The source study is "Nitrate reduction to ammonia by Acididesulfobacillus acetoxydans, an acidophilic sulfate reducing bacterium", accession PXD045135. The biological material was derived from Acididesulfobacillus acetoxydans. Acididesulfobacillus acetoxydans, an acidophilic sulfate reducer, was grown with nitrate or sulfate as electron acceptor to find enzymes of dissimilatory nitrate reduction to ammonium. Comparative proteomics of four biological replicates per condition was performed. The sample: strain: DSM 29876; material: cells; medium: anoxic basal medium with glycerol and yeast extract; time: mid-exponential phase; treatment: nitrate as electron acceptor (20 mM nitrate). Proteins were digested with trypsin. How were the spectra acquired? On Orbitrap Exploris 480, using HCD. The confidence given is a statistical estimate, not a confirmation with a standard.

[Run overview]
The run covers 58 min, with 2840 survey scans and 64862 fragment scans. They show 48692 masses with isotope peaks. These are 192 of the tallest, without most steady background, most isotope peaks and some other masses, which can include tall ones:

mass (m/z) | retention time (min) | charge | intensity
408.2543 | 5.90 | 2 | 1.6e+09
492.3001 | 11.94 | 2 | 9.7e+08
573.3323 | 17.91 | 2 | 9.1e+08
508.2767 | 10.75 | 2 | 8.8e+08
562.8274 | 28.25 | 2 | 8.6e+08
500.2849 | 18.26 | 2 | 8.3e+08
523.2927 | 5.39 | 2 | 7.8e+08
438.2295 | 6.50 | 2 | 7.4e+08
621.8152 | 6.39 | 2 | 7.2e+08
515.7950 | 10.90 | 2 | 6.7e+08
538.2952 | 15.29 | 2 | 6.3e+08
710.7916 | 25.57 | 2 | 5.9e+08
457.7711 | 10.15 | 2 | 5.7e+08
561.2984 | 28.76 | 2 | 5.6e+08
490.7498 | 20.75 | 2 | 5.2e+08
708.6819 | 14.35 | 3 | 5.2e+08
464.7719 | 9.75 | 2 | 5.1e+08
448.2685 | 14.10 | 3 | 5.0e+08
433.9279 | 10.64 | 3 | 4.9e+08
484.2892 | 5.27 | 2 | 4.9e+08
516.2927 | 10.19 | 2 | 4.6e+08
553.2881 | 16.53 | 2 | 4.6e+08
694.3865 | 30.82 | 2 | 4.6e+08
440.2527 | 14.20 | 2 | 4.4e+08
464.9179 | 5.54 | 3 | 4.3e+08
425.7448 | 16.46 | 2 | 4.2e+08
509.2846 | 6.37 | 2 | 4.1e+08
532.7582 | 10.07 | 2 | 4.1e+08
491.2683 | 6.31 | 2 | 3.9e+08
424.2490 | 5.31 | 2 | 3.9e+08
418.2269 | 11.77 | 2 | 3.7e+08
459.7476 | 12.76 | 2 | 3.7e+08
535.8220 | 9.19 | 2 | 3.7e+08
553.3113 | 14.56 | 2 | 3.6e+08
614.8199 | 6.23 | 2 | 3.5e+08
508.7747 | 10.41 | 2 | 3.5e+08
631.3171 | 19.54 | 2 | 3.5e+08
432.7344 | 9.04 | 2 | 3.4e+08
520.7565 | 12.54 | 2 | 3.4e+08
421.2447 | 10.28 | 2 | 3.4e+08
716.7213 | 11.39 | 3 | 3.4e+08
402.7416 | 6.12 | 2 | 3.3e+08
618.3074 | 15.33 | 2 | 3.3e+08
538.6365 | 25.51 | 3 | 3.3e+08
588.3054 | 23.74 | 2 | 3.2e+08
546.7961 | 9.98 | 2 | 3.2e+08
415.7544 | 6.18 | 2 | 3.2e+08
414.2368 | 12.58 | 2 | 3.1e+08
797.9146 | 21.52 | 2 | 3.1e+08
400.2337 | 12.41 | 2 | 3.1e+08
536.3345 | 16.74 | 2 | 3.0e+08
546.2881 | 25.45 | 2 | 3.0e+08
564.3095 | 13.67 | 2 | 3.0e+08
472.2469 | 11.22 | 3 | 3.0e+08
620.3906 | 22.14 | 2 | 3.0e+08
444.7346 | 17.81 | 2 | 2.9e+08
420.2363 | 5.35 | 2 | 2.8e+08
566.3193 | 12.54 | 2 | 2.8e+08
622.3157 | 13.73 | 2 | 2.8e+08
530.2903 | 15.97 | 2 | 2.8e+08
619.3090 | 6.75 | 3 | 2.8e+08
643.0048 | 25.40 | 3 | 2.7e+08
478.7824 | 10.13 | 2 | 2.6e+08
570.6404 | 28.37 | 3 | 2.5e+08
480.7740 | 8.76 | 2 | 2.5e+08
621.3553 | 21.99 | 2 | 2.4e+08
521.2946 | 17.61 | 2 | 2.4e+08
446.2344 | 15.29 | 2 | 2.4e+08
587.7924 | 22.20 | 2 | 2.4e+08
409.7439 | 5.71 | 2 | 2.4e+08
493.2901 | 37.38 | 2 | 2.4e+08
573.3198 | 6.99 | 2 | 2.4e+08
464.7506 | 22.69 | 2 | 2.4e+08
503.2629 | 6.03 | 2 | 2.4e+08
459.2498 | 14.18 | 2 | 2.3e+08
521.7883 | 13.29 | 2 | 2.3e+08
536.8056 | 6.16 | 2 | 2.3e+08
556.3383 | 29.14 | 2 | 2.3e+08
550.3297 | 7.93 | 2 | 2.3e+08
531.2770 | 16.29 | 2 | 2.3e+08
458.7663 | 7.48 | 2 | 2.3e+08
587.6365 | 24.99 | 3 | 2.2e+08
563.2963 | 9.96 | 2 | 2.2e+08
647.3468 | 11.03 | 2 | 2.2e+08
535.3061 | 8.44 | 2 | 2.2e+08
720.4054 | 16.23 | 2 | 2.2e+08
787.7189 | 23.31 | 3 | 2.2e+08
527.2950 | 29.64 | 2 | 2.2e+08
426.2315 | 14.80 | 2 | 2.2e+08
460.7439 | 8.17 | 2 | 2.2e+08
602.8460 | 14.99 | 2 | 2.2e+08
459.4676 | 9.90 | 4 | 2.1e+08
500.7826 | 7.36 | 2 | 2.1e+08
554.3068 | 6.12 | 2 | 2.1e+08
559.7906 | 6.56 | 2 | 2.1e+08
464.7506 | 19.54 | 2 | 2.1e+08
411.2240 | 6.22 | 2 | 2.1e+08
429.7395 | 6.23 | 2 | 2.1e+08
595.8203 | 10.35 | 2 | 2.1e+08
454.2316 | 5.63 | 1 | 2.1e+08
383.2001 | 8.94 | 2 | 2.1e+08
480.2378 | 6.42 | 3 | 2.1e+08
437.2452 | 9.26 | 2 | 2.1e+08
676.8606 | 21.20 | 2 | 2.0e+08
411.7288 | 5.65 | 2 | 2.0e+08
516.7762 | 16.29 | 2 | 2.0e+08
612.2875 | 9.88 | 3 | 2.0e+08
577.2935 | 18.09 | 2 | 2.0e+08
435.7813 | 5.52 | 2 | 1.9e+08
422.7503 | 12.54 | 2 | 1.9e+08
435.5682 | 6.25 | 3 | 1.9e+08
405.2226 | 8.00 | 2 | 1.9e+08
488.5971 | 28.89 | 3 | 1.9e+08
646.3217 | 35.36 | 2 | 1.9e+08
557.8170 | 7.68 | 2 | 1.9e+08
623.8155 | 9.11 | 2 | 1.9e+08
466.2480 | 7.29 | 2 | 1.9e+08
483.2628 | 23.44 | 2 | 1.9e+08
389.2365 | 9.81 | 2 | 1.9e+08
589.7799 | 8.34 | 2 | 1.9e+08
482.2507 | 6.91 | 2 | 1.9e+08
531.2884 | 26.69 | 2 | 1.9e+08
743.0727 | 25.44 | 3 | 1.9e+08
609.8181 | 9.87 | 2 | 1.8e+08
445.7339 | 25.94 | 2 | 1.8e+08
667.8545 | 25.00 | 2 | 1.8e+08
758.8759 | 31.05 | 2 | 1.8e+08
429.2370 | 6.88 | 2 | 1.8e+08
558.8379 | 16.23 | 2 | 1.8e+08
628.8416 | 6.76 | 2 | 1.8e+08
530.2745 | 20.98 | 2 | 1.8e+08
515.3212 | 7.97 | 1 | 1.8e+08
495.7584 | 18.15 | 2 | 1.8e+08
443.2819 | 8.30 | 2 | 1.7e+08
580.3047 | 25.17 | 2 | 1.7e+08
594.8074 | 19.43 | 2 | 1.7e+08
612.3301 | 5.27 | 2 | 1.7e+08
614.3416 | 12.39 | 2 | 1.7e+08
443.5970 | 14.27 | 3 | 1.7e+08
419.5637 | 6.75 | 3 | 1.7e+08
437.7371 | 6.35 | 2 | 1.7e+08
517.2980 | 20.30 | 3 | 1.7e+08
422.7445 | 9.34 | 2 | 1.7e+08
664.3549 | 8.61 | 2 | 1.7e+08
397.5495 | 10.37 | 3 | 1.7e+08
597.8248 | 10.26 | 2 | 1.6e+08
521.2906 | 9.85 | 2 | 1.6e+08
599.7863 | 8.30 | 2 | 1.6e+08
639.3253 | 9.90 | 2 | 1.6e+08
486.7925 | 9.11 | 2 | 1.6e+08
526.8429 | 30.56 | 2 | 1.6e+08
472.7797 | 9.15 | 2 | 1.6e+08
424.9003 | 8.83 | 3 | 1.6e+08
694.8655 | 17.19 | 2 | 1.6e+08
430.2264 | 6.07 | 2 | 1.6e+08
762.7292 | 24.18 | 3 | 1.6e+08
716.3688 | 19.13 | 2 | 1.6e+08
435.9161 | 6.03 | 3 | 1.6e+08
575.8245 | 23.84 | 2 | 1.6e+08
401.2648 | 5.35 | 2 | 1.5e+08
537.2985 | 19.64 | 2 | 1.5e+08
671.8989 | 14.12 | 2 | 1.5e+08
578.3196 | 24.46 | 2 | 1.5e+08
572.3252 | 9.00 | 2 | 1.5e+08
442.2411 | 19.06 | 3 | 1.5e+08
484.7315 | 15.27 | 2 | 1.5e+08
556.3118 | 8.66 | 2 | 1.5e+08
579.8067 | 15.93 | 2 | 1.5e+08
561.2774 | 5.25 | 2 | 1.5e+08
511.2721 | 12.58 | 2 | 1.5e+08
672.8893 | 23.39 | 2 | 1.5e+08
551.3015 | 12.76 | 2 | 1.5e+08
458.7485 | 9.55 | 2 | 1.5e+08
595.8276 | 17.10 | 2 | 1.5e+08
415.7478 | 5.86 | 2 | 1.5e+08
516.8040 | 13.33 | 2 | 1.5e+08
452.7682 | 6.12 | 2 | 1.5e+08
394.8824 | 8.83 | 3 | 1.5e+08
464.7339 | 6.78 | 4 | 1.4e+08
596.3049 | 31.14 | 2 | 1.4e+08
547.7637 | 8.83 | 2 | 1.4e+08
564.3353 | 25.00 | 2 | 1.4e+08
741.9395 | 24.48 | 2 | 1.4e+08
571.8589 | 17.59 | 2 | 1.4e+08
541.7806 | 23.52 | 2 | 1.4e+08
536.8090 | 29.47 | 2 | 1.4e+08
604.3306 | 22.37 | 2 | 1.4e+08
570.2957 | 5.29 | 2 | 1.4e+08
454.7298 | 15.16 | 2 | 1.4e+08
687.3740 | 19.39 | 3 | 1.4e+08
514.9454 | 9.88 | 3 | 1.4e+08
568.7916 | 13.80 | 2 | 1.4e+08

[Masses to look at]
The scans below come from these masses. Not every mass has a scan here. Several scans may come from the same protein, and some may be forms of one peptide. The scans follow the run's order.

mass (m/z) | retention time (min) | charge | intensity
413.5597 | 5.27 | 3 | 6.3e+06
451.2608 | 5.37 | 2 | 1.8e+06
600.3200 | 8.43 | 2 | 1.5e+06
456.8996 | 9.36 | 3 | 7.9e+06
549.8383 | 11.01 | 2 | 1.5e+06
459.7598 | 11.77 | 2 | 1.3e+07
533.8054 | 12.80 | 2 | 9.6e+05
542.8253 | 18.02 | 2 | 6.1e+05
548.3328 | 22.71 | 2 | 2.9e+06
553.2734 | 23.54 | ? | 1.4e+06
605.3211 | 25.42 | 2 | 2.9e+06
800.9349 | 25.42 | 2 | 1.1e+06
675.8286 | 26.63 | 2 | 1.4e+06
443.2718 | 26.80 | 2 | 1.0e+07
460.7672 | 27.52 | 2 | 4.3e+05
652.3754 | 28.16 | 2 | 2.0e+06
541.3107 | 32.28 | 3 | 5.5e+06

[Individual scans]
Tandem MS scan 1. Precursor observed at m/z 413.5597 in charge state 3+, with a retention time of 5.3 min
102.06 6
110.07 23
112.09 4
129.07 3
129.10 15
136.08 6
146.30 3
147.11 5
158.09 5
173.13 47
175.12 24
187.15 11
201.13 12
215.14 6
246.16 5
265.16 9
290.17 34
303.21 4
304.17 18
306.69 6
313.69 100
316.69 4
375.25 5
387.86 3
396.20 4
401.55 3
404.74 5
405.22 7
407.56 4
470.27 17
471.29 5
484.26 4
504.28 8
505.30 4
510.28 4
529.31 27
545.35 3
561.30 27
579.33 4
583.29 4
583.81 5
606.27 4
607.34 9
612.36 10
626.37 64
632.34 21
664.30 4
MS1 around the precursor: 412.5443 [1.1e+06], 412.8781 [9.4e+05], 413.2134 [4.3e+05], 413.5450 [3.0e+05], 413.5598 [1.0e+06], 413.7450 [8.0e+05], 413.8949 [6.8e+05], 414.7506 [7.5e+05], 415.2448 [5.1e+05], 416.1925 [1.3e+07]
Fragment ions: y1+ +R at 175.12, y3+ +TV at 375.25, y4+ +E at 504.28, y5+ +G at 561.30, y6+ +A at 632.34, b4+ at 470.27, b5+ +H at 607.34, b5++ at 304.17, y1-NH3+ at 158.09, precursor-H2O+++ at 407.56, immonium E at 102.06, immonium H at 110.07, immonium R-NH3 at 112.09
Plausible peptides:
1. LRAEHAGETVR | very strong
Protein: Aspartate--tRNA(Asp/Asn) ligase (aspS, A0A8S0WGA1)

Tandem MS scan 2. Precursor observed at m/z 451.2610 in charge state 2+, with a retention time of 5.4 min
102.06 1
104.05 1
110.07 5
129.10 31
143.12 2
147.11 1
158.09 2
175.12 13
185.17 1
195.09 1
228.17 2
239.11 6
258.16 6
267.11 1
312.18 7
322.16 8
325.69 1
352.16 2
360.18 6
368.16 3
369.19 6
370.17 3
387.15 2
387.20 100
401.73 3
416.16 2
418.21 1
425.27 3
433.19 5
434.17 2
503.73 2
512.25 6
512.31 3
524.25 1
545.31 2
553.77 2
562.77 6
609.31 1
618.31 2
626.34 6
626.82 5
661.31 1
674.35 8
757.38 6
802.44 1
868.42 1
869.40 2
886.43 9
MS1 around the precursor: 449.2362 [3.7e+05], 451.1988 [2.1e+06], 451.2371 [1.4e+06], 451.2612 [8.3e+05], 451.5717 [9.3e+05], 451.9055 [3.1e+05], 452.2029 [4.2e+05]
Fragment ions: y1+ +R at 175.12, y4+ +LEQ at 545.31, y5+ +E at 674.35, y6+ +K at 802.44, y6++ at 401.73, b2+ +VK at 228.17, y1-NH3+ at 158.09, immonium E at 102.06
Plausible peptides:
1. VKELEQR | strong
Protein: Translation initiation factor 2 (DEACI_0360, A0A8S0Y3W1)

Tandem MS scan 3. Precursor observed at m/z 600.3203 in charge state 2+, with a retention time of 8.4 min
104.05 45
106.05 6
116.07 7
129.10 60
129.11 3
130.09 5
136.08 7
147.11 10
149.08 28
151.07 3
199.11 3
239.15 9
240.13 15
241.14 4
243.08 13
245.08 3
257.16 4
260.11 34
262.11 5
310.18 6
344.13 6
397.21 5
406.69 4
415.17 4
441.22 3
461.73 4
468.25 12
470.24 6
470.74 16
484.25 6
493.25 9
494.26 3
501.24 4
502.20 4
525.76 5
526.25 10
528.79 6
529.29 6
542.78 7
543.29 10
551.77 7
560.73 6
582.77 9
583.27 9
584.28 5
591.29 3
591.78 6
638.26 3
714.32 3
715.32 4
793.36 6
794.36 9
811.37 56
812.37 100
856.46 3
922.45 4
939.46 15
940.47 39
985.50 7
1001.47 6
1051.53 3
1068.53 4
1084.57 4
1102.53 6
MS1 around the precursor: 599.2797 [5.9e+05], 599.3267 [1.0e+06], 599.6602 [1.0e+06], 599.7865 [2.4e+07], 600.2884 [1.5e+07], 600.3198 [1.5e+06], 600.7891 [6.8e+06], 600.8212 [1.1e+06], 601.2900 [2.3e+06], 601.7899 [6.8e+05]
Fragment ions: y1+ +P at 116.07, b7+ at 856.46, b8+ +E at 985.50, b8++ at 493.25, b9+ +V at 1084.57, b9++ at 542.78, y9-H2O+ at 1068.53, b8-H2O++ at 484.25, immonium R at 129.11
Plausible peptides:
1. LAEREEKEVP | strong
Protein: Trp repressor protein (DEACI_2827, A0A8S0WQ63)
Likely co-fragmented peptide: MQKPMDASYK (2+, m/z 599.78): y1+ at 147.11, b2+ at 260.11, y2+ at 310.18, y3+ at 397.21, y4+ at 468.25, y6+ at 714.32, y7+ at 811.37, y8+ at 939.46

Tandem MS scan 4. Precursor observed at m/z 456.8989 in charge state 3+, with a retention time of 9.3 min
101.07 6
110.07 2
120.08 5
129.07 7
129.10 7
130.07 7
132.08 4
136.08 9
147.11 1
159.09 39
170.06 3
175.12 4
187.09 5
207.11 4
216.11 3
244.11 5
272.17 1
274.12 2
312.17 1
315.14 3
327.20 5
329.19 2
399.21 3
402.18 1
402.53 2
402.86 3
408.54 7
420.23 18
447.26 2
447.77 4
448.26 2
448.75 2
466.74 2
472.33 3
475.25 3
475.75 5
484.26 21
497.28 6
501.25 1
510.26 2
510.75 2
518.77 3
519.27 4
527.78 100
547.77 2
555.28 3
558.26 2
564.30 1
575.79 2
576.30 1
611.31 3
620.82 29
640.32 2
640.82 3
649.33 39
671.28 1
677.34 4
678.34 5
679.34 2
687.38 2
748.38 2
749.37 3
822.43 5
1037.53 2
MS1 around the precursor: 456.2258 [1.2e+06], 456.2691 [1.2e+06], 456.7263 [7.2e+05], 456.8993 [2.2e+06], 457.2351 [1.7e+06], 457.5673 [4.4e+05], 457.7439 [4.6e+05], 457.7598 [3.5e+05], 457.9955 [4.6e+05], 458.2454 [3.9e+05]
Fragment ions: y1+ +R at 175.12, y2+ +P at 272.17, y3+ +G at 329.19, y5+ +PA at 497.28, y6++ +R at 327.20, y8++ +GE at 420.23, y9++ +Q at 484.26, y10++ +S at 527.78, y11++ +W at 620.82, y12++ +G at 649.33, b2+ +AG at 129.07, b3+ +W at 315.14, b4+ +S at 402.18, y3-NH3+ at 312.17, y8-NH3+ at 822.43, y9-H2O++ at 475.25, y9-NH3++ at 475.75, y10-H2O++ at 518.77, y10-NH3++ at 519.27, y12-H2O++ at 640.32, y12-NH3++ at 640.82, a2+ at 101.07, int GW-CO at 216.11, int GW at 244.11, int WS at 274.12, immonium W at 159.09
Plausible peptides:
1. AGWSQGERPAGPR | very strong
Protein: P-loop containing nucleoside triphosphate hydrolase (DEACI_2532, A0A8S0X605)

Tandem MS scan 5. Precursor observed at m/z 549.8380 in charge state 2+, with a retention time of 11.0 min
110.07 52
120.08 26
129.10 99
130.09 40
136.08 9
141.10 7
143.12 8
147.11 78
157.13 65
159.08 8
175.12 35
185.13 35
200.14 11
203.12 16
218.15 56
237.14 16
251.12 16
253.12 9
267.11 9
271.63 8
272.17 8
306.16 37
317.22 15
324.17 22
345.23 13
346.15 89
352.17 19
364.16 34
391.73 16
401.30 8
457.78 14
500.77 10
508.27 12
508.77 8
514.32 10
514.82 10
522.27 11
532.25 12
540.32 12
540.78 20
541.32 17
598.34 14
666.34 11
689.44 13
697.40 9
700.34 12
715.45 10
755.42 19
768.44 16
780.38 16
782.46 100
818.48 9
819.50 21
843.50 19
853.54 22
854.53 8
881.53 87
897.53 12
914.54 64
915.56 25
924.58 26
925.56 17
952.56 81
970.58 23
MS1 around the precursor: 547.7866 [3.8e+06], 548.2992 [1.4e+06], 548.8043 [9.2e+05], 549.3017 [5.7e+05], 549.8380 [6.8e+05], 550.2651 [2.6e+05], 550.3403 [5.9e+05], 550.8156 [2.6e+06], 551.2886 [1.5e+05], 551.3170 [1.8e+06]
Fragment ions: y1+ +K at 147.11, y2+ +A at 218.15, y3+ +V at 317.22, y6+ +RLE at 715.45, y7+ +Q at 843.50, y8+ +A at 914.54, y8++ at 457.78, y9++ +L at 514.32, b2+ +AL at 185.13, b5+ +AQR at 540.32, b7+ +LE at 782.46, b7++ at 391.73, b8+ +V at 881.53, b9+ +A at 952.56, y1-H2O+ at 129.10, y1-NH3+ at 130.09, y2-H2O+ at 200.14, a2+ at 157.13, y9++ isotope at 514.82
Plausible peptides:
1. ALAQRLEVAK | very strong
Protein: Trp repressor protein (DEACI_2827, A0A8S0WQ63)

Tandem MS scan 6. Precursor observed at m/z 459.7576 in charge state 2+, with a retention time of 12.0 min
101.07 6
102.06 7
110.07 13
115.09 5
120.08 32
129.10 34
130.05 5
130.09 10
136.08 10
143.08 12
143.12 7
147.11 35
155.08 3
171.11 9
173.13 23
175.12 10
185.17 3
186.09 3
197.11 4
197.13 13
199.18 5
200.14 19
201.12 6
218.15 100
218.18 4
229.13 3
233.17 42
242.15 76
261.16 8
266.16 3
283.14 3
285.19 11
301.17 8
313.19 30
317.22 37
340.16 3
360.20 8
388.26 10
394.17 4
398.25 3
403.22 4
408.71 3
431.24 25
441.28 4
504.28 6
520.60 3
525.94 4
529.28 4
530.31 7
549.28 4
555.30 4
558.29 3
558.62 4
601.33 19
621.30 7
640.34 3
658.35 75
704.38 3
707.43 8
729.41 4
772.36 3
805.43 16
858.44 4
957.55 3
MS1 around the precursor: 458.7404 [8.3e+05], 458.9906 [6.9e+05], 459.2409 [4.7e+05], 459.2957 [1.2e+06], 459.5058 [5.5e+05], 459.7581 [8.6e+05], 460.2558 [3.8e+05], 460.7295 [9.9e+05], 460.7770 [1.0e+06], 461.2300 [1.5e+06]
Fragment ions: y1+ +K at 147.11, y5+ at 504.28, y6+ +P at 601.33, y6++ at 301.17, y7+ +G at 658.35, y8+ +F at 805.43, y8++ at 403.22, b2+ +LF at 261.16, y1-H2O+ at 129.10, y1-NH3+ at 130.09, y7-H2O+ at 640.34, a2+ at 233.17, int PGQ at 283.14, int GPGQ at 340.16, immonium Q at 101.07, immonium F at 120.08
Plausible peptides:
1. LFGPGQATK | strong
Protein: Glutamate N-acetyltransferase (DEACI_1152, A0A8S0W2B0)

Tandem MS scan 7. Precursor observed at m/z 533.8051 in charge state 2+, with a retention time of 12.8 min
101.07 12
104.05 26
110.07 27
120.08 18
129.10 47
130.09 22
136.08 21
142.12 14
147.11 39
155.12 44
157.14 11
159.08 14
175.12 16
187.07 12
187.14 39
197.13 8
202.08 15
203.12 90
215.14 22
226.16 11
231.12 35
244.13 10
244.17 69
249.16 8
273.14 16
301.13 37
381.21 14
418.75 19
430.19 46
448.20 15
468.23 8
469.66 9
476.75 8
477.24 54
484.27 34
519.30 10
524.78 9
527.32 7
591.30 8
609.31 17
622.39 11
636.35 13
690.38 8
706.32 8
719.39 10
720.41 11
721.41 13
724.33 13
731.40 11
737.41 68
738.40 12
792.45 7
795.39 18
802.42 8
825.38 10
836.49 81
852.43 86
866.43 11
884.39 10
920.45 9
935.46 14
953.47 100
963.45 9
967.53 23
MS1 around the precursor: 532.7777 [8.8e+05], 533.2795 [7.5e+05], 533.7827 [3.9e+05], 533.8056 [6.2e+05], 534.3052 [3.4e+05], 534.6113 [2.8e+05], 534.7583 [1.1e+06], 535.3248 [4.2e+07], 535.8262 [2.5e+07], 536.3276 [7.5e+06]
Fragment ions: y1+ +K at 147.11, y3+ +AY at 381.21, y5+ +KI at 622.39, y7+ +VD at 836.49, y7++ at 418.75, y8+ +M at 967.53, y8++ at 484.27, b2+ +VM at 231.12, y1-H2O+ at 129.10, y1-NH3+ at 130.09, a2+ at 203.12, immonium M at 104.05, immonium Y at 136.08
Plausible peptides:
1. VMVDKIAYK | very strong
Protein: Signal peptidase I (DEACI_2860, A0A8S0X055)

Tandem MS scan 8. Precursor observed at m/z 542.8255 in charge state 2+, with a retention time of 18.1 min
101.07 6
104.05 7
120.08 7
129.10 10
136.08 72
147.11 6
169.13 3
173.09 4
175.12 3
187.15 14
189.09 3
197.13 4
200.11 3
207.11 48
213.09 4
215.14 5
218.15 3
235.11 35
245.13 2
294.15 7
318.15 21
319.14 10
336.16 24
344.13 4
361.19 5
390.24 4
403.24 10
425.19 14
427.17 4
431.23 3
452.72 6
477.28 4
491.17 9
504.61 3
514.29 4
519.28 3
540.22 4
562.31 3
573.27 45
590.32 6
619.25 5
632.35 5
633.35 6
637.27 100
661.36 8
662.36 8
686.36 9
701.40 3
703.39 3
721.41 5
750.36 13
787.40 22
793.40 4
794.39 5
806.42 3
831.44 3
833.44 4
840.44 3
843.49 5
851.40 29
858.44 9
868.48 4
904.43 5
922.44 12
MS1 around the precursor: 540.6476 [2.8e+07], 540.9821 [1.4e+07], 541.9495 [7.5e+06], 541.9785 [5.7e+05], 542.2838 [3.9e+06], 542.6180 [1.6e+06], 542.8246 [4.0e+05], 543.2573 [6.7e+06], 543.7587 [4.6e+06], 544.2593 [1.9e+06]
Fragment ions: y1+ +K at 147.11, y7+ at 843.49, y1-H2O+ at 129.10, y8-H2O++ at 477.28, immonium Q at 101.07
Plausible peptides:
1. IQQNLLIDK | strong
Protein: ABC-type metal ion transporter, periplasmic subunit (DEACI_2645, A0A8S0WPJ9)
Likely co-fragmented peptide: YATLPDMM[+15.9949]K (2+, m/z 543.26): b2+ at 235.11, y2+ at 294.15, b3+ at 336.16, y3+ at 425.19, y5+ at 637.27, y6+ at 750.36, y7+ at 851.40, y8+ at 922.44

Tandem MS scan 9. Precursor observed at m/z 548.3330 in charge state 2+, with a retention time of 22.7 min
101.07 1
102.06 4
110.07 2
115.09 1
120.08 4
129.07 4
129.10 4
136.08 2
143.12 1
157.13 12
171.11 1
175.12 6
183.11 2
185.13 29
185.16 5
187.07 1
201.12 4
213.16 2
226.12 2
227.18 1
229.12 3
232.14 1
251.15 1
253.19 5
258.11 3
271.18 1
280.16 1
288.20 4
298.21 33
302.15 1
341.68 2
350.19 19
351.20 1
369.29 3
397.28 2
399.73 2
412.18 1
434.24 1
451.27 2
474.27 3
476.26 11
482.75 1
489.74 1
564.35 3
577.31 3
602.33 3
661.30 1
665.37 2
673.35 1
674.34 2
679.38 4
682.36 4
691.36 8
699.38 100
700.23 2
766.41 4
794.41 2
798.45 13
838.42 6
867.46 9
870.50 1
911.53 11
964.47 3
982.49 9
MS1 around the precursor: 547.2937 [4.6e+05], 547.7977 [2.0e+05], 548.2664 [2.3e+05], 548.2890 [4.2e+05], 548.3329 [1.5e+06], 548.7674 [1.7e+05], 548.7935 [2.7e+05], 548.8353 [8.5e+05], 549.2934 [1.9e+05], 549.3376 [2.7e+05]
Fragment ions: y1+ +R at 175.12, y2+ +L at 288.20, y4+ +GE at 474.27, y5+ +Q at 602.33, y6+ +P at 699.38, y6++ at 350.19, y7+ +V at 798.45, y7++ at 399.73, y8+ +L at 911.53, b2+ +AL at 185.13, b3+ +L at 298.21, b4+ +V at 397.28, y2-NH3+ at 271.18, y6-NH3+ at 682.36, y6-NH3++ at 341.68, a2+ at 157.13, a4+ at 369.29, int GE at 187.07, int LV at 213.16, int PQ at 226.12, int LL at 227.18, int PQGE at 412.18, immonium Q at 101.07, immonium E at 102.06
Plausible peptides:
1. ALLVPQGELR | very strong
Protein: L-rhamnose isomerase (DEACI_1977, A0A8S0WY63)
Likely co-fragmented peptide: AGEFNTPFGR (2+, m/z 548.27): b2+ at 129.07, y2+ at 232.14, b3+ at 258.11, y4+ at 476.26, y5+ at 577.31, y6+ at 691.36, y7+ at 838.42

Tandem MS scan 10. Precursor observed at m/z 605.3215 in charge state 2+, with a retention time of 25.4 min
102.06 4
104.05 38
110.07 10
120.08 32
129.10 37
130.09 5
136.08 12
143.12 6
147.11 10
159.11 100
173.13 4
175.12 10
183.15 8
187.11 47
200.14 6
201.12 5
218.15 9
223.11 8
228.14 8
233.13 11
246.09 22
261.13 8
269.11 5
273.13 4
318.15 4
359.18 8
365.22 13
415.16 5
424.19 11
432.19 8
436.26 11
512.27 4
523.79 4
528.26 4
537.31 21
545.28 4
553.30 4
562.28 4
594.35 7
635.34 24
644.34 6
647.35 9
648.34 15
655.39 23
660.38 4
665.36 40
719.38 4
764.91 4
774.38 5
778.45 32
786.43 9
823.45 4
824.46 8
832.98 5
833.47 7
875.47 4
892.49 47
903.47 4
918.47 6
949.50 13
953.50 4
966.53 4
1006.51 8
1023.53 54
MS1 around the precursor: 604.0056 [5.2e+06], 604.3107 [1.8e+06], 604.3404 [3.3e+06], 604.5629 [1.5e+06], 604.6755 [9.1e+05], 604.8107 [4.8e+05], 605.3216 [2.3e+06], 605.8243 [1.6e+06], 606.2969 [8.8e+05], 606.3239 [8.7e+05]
Fragment ions: y1+ +K at 147.11, y2+ +A at 218.15, y3+ +F at 365.22, y4+ +A at 436.26, y5+ +T at 537.31, y6+ +Q at 665.36, y7+ +I at 778.45, y8+ +N at 892.49, y9+ +M at 1023.53, y9++ at 512.27, b2+ +SV at 187.11, b3+ +M at 318.15, b4+ +N at 432.19, b5+ +I at 545.28, b7+ +QT at 774.38, y1-H2O+ at 129.10, y1-NH3+ at 130.09, y2-H2O+ at 200.14, y2-NH3+ at 201.12, y6-H2O+ at 647.35, y6-NH3+ at 648.34, y8-NH3+ at 875.47, y9-NH3+ at 1006.51, y10-NH3++ at 553.30, b4-NH3+ at 415.16, b5-NH3+ at 528.26, a2+ at 159.11, int NI at 228.14, int MN at 246.09, int MNI at 359.18, immonium M at 104.05, immonium F at 120.08
Plausible peptides:
1. SVMNIQTAFAK | very strong
Protein: L-rhamnose isomerase (DEACI_1977, A0A8S0WY63)

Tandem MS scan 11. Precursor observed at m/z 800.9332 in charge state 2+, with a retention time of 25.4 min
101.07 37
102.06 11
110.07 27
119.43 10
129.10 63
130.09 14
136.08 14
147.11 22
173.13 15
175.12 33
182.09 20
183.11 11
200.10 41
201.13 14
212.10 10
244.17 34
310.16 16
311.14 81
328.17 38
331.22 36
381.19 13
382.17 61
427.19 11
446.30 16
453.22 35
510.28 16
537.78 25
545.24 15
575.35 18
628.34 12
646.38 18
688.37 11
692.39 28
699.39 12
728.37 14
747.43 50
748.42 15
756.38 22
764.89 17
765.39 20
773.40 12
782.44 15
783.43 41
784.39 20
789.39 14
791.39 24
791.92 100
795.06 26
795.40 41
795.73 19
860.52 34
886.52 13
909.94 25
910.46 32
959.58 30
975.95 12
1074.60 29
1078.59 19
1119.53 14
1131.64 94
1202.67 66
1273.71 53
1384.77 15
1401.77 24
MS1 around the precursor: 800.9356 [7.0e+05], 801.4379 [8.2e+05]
Fragment ions: y1+ +K at 147.11, y4+ +SLV at 446.30, y5+ +E at 575.35, y6+ +A at 646.38, y7+ +T at 747.43, y8+ +I at 860.52, y9+ +V at 959.58, y10+ +D at 1074.60, y11+ +G at 1131.64, y12+ +A at 1202.67, y13+ +A at 1273.71, y14+ +Q at 1401.77, b2+ +QA at 200.10, b3+ +Q at 328.17, y1-H2O+ at 129.10, y1-NH3+ at 130.09, y14-NH3+ at 1384.77, y14-H2O++ at 692.39, b2-H2O+ at 182.09, b3-H2O+ at 310.16, b3-NH3+ at 311.14, b4-H2O+ at 381.19, b4-NH3+ at 382.17, b5-NH3+ at 453.22, a1+ at 101.07, precursor-H2O++ at 791.92, int SL-CO at 173.13, int SL-H2O at 183.11, int SL at 201.13, immonium E at 102.06
Plausible peptides:
1. QAQAAGDVITAESLVK | very strong
Protein: L-rhamnose isomerase (DEACI_1977, A0A8S0WY63)

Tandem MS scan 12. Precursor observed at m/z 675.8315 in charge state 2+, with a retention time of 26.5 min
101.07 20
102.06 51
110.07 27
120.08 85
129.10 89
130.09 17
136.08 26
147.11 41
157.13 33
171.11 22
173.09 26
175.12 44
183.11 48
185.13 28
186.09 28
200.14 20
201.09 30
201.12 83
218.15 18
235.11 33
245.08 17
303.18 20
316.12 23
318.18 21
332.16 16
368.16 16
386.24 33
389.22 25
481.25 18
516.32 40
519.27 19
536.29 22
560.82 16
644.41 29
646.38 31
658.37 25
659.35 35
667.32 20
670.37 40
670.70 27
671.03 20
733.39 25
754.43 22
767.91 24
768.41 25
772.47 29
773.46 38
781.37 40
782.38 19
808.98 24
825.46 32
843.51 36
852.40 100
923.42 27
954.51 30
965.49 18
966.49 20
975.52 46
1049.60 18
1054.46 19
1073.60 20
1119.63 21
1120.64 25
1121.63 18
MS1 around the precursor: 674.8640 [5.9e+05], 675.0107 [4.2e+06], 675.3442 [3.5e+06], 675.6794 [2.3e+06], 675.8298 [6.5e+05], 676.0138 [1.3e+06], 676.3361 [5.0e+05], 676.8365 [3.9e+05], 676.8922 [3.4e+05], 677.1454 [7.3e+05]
Fragment ions: y1+ +K at 147.11, y3+ +GN at 318.18, y4+ +A at 389.22, y5+ +F at 536.29, y6+ +M at 667.32, y7+ +N at 781.37, y8+ +A at 852.40, y9+ +I at 965.49, b2+ +EA at 201.09, y1-H2O+ at 129.10, y1-NH3+ at 130.09, b4-H2O+ at 368.16, b5-H2O+ at 481.25, a1+ at 102.06, a2+ at 173.09, immonium F at 120.08, y9+ isotope at 966.49
Plausible peptides:
1. EAANIANMFAGNK | very strong
Protein: Leu/Ile/Val-binding protein family signature (DEACI_1260, A0A8S0XVU6)
Likely co-fragmented peptide: QRIINEAETEAQKIVER (3+, m/z 676.37): y1+ at 175.12, y4+ at 516.32, y5+ at 644.41, y6+ at 772.47, b7+ at 825.46, y7+ at 843.51, b8+ at 954.51, y9+ at 1073.60

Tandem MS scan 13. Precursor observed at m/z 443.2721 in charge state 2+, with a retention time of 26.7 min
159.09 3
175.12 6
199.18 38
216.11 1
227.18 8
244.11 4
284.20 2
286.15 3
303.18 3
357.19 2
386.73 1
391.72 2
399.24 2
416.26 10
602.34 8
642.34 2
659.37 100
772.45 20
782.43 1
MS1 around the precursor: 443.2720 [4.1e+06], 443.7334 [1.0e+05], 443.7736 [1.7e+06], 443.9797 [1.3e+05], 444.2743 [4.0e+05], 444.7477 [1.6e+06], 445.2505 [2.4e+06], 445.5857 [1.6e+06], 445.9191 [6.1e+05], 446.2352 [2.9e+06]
Fragment ions: y1+ +R at 175.12, y2+ +Q at 303.18, y3+ +I at 416.26, y4+ +W at 602.34, y5+ +G at 659.37, y6+ +L at 772.45, y6++ at 386.73, b2+ +LL at 227.18, b3+ +G at 284.20, y2-NH3+ at 286.15, y3-NH3+ at 399.24, y5-NH3+ at 642.34, a2+ at 199.18, int GW-CO at 216.11, int GW at 244.11, int LGW at 357.19, immonium W at 159.09
Plausible peptides:
1. LLGWIQR | very strong
Protein: Aspartate--tRNA(Asp/Asn) ligase (aspS, A0A8S0WGA1)

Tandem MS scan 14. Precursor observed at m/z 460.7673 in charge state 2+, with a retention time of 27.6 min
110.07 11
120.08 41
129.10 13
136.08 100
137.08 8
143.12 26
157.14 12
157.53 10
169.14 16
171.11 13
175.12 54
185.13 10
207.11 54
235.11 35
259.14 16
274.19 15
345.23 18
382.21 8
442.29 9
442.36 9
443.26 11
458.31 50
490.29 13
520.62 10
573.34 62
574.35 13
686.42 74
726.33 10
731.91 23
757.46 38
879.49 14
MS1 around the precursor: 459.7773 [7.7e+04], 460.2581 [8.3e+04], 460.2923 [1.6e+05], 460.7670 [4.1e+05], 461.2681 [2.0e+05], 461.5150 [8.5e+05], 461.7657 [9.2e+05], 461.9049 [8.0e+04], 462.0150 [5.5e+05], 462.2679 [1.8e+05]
Fragment ions: y1+ +R at 175.12, y3+ +GL at 345.23, y4+ +L at 458.31, y5+ +D at 573.34, y6+ +L at 686.42, y7+ +A at 757.46, b2+ +YA at 235.11, a2+ at 207.11, int LG-CO at 143.12, int AL-CO at 157.14, int LG at 171.11, int AL at 185.13, immonium Y at 136.08, immonium Y isotope at 137.08
Plausible peptides:
1. YALDLGLR | very strong
Protein: L-rhamnose isomerase (DEACI_1977, A0A8S0WY63)

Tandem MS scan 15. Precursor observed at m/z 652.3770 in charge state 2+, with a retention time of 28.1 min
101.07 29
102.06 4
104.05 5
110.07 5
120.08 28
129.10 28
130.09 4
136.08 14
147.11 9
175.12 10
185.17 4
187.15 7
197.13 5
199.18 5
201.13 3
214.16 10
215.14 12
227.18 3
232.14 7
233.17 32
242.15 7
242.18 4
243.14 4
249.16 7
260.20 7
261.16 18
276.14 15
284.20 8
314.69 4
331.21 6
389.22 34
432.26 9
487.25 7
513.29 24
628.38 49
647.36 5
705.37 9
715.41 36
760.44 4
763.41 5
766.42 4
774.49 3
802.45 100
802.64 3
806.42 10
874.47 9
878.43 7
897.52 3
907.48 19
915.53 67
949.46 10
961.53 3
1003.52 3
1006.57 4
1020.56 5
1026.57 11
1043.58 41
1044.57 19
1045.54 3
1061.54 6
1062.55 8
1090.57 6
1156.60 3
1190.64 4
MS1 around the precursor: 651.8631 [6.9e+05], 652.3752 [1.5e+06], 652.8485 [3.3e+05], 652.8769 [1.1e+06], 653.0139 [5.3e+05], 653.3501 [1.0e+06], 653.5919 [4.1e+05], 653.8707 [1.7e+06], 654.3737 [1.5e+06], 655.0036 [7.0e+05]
Fragment ions: y1+ +R at 175.12, y2+ +G at 232.14, y3+ +V at 331.21, y4+ +T at 432.26, y6+ +PV at 628.38, y6++ at 314.69, y7+ +S at 715.41, y8+ +S at 802.45, y9+ +L at 915.53, y10+ +Q at 1043.58, b2+ +LF at 261.16, b3+ +Q at 389.22, y9-H2O+ at 897.52, y10-NH3+ at 1026.57, y10-H2O++ at 513.29, a2+ at 233.17, int PV at 197.13, int LS at 201.13, int QL-CO at 214.16, int QL at 242.15, int FQ at 276.14, immonium Q at 101.07, immonium F at 120.08
Plausible peptides:
1. LFQLSSPVTVGR | very strong
Protein: Stage V sporulation protein B (DEACI_2067, A0A8S0WYC4)
Likely co-fragmented peptide: LGLITTGGTIAMR (2+, m/z 652.38): b3+ at 284.20, y7+ at 705.37, y8+ at 806.42, y9+ at 907.48, y10+ at 1020.56

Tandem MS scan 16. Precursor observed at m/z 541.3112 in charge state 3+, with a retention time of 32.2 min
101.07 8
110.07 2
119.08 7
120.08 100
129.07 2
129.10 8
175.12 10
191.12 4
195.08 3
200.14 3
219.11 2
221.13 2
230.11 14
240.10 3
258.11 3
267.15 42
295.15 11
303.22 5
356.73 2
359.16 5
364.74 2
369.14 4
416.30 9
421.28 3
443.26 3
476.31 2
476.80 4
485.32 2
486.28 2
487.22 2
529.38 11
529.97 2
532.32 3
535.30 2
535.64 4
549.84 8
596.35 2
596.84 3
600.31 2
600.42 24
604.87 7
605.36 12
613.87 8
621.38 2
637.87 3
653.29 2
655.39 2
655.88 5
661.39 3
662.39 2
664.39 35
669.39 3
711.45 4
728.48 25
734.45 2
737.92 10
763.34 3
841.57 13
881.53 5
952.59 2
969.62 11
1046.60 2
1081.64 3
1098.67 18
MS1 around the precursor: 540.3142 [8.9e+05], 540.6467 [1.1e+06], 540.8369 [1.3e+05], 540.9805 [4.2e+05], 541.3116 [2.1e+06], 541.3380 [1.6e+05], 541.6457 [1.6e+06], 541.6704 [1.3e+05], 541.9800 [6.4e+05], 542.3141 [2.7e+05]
Fragment ions: y1+ +R at 175.12, y2+ +K at 303.22, y3+ +L at 416.30, y4+ +L at 529.38, y5+ +A at 600.42, y6+ +Q at 728.48, y6++ at 364.74, y7+ +L at 841.57, y7++ at 421.28, y8+ +Q at 969.62, y8++ at 485.32, y9+ +E at 1098.67, y9++ at 549.84, y10++ +Q at 613.87, y11++ +T at 664.39, y11+++ at 443.26, y12++ +F at 737.92, b2+ +FF at 295.15, b5+ +TQE at 653.29, y3-NH3++ at 200.14, y6-NH3+ at 711.45, y8-NH3+ at 952.59, y8-NH3++ at 476.80, y9-NH3+ at 1081.64, y10-H2O++ at 604.87, y10-NH3++ at 605.36, y11-H2O++ at 655.39, y11-NH3++ at 655.88, b6-H2O+ at 763.34, a2+ at 267.15, precursor-H2O+++ at 535.30, int TQ at 230.11, int QE-H2O at 240.10, int QE at 258.11, int TQEQ at 487.22, immonium Q at 101.07, immonium F at 120.08, precursor-H2O+++ isotope at 535.64
Plausible peptides:
1. FFTQEQLQALLKR | very strong
Protein: Aspartate--tRNA(Asp/Asn) ligase (aspS, A0A8S0WGA1)

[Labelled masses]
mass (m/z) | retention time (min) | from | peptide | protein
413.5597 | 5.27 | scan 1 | LRAEHAGETVR | aspS
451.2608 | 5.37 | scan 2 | VKELEQR | Translation initiation factor 2 (A0A8S0Y3W1)
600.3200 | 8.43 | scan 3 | LAEREEKEVP | Trp repressor protein (A0A8S0WQ63)
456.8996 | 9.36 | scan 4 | AGWSQGERPAGPR | P-loop containing nucleoside triphosphate hydrolase (A0A8S0X605)
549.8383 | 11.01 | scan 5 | ALAQRLEVAK | Trp repressor protein (A0A8S0WQ63)
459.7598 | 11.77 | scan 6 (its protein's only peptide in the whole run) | LFGPGQATK | Glutamate N-acetyltransferase (A0A8S0W2B0) (rests on one peptide)
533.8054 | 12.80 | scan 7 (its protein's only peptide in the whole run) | VMVDKIAYK | Signal peptidase I (A0A8S0X055) (rests on one peptide)
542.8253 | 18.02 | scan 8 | IQQNLLIDK | ABC-type metal ion transporter, periplasmic subunit (A0A8S0WPJ9)
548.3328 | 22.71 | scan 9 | ALLVPQGELR | L-rhamnose isomerase (A0A8S0WY63)
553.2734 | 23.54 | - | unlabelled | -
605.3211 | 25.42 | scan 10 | SVMNIQTAFAK | L-rhamnose isomerase (A0A8S0WY63)
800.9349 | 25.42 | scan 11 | QAQAAGDVITAESLVK | L-rhamnose isomerase (A0A8S0WY63)
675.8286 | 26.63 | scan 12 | EAANIANMFAGNK | Leu/Ile/Val-binding protein family signature (A0A8S0XVU6)
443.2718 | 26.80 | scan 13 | LLGWIQR | aspS
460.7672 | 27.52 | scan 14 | YALDLGLR | L-rhamnose isomerase (A0A8S0WY63)
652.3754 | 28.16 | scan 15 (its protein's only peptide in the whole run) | LFQLSSPVTVGR | Stage V sporulation protein B (A0A8S0WYC4) (rests on one peptide)
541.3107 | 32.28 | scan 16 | FFTQEQLQALLKR | aspS

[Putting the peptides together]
- Scans 1, 13 and 16: 3 peptides of Aspartate--tRNA(Asp/Asn) ligase (aspS, A0A8S0WGA1). These scans cover residues 13-30 and 373-385 of its 594 residues.
- Scans 3 and 5: 2 peptides of Trp repressor protein (DEACI_2827, A0A8S0WQ63). These scans cover residues 43-52 and 95-104 of its 104 residues.
- Scans 9, 10, 11 and 14: 4 peptides of L-rhamnose isomerase (DEACI_1977, A0A8S0WY63). These scans cover residues 96-103 and 321-357 of its 403 residues.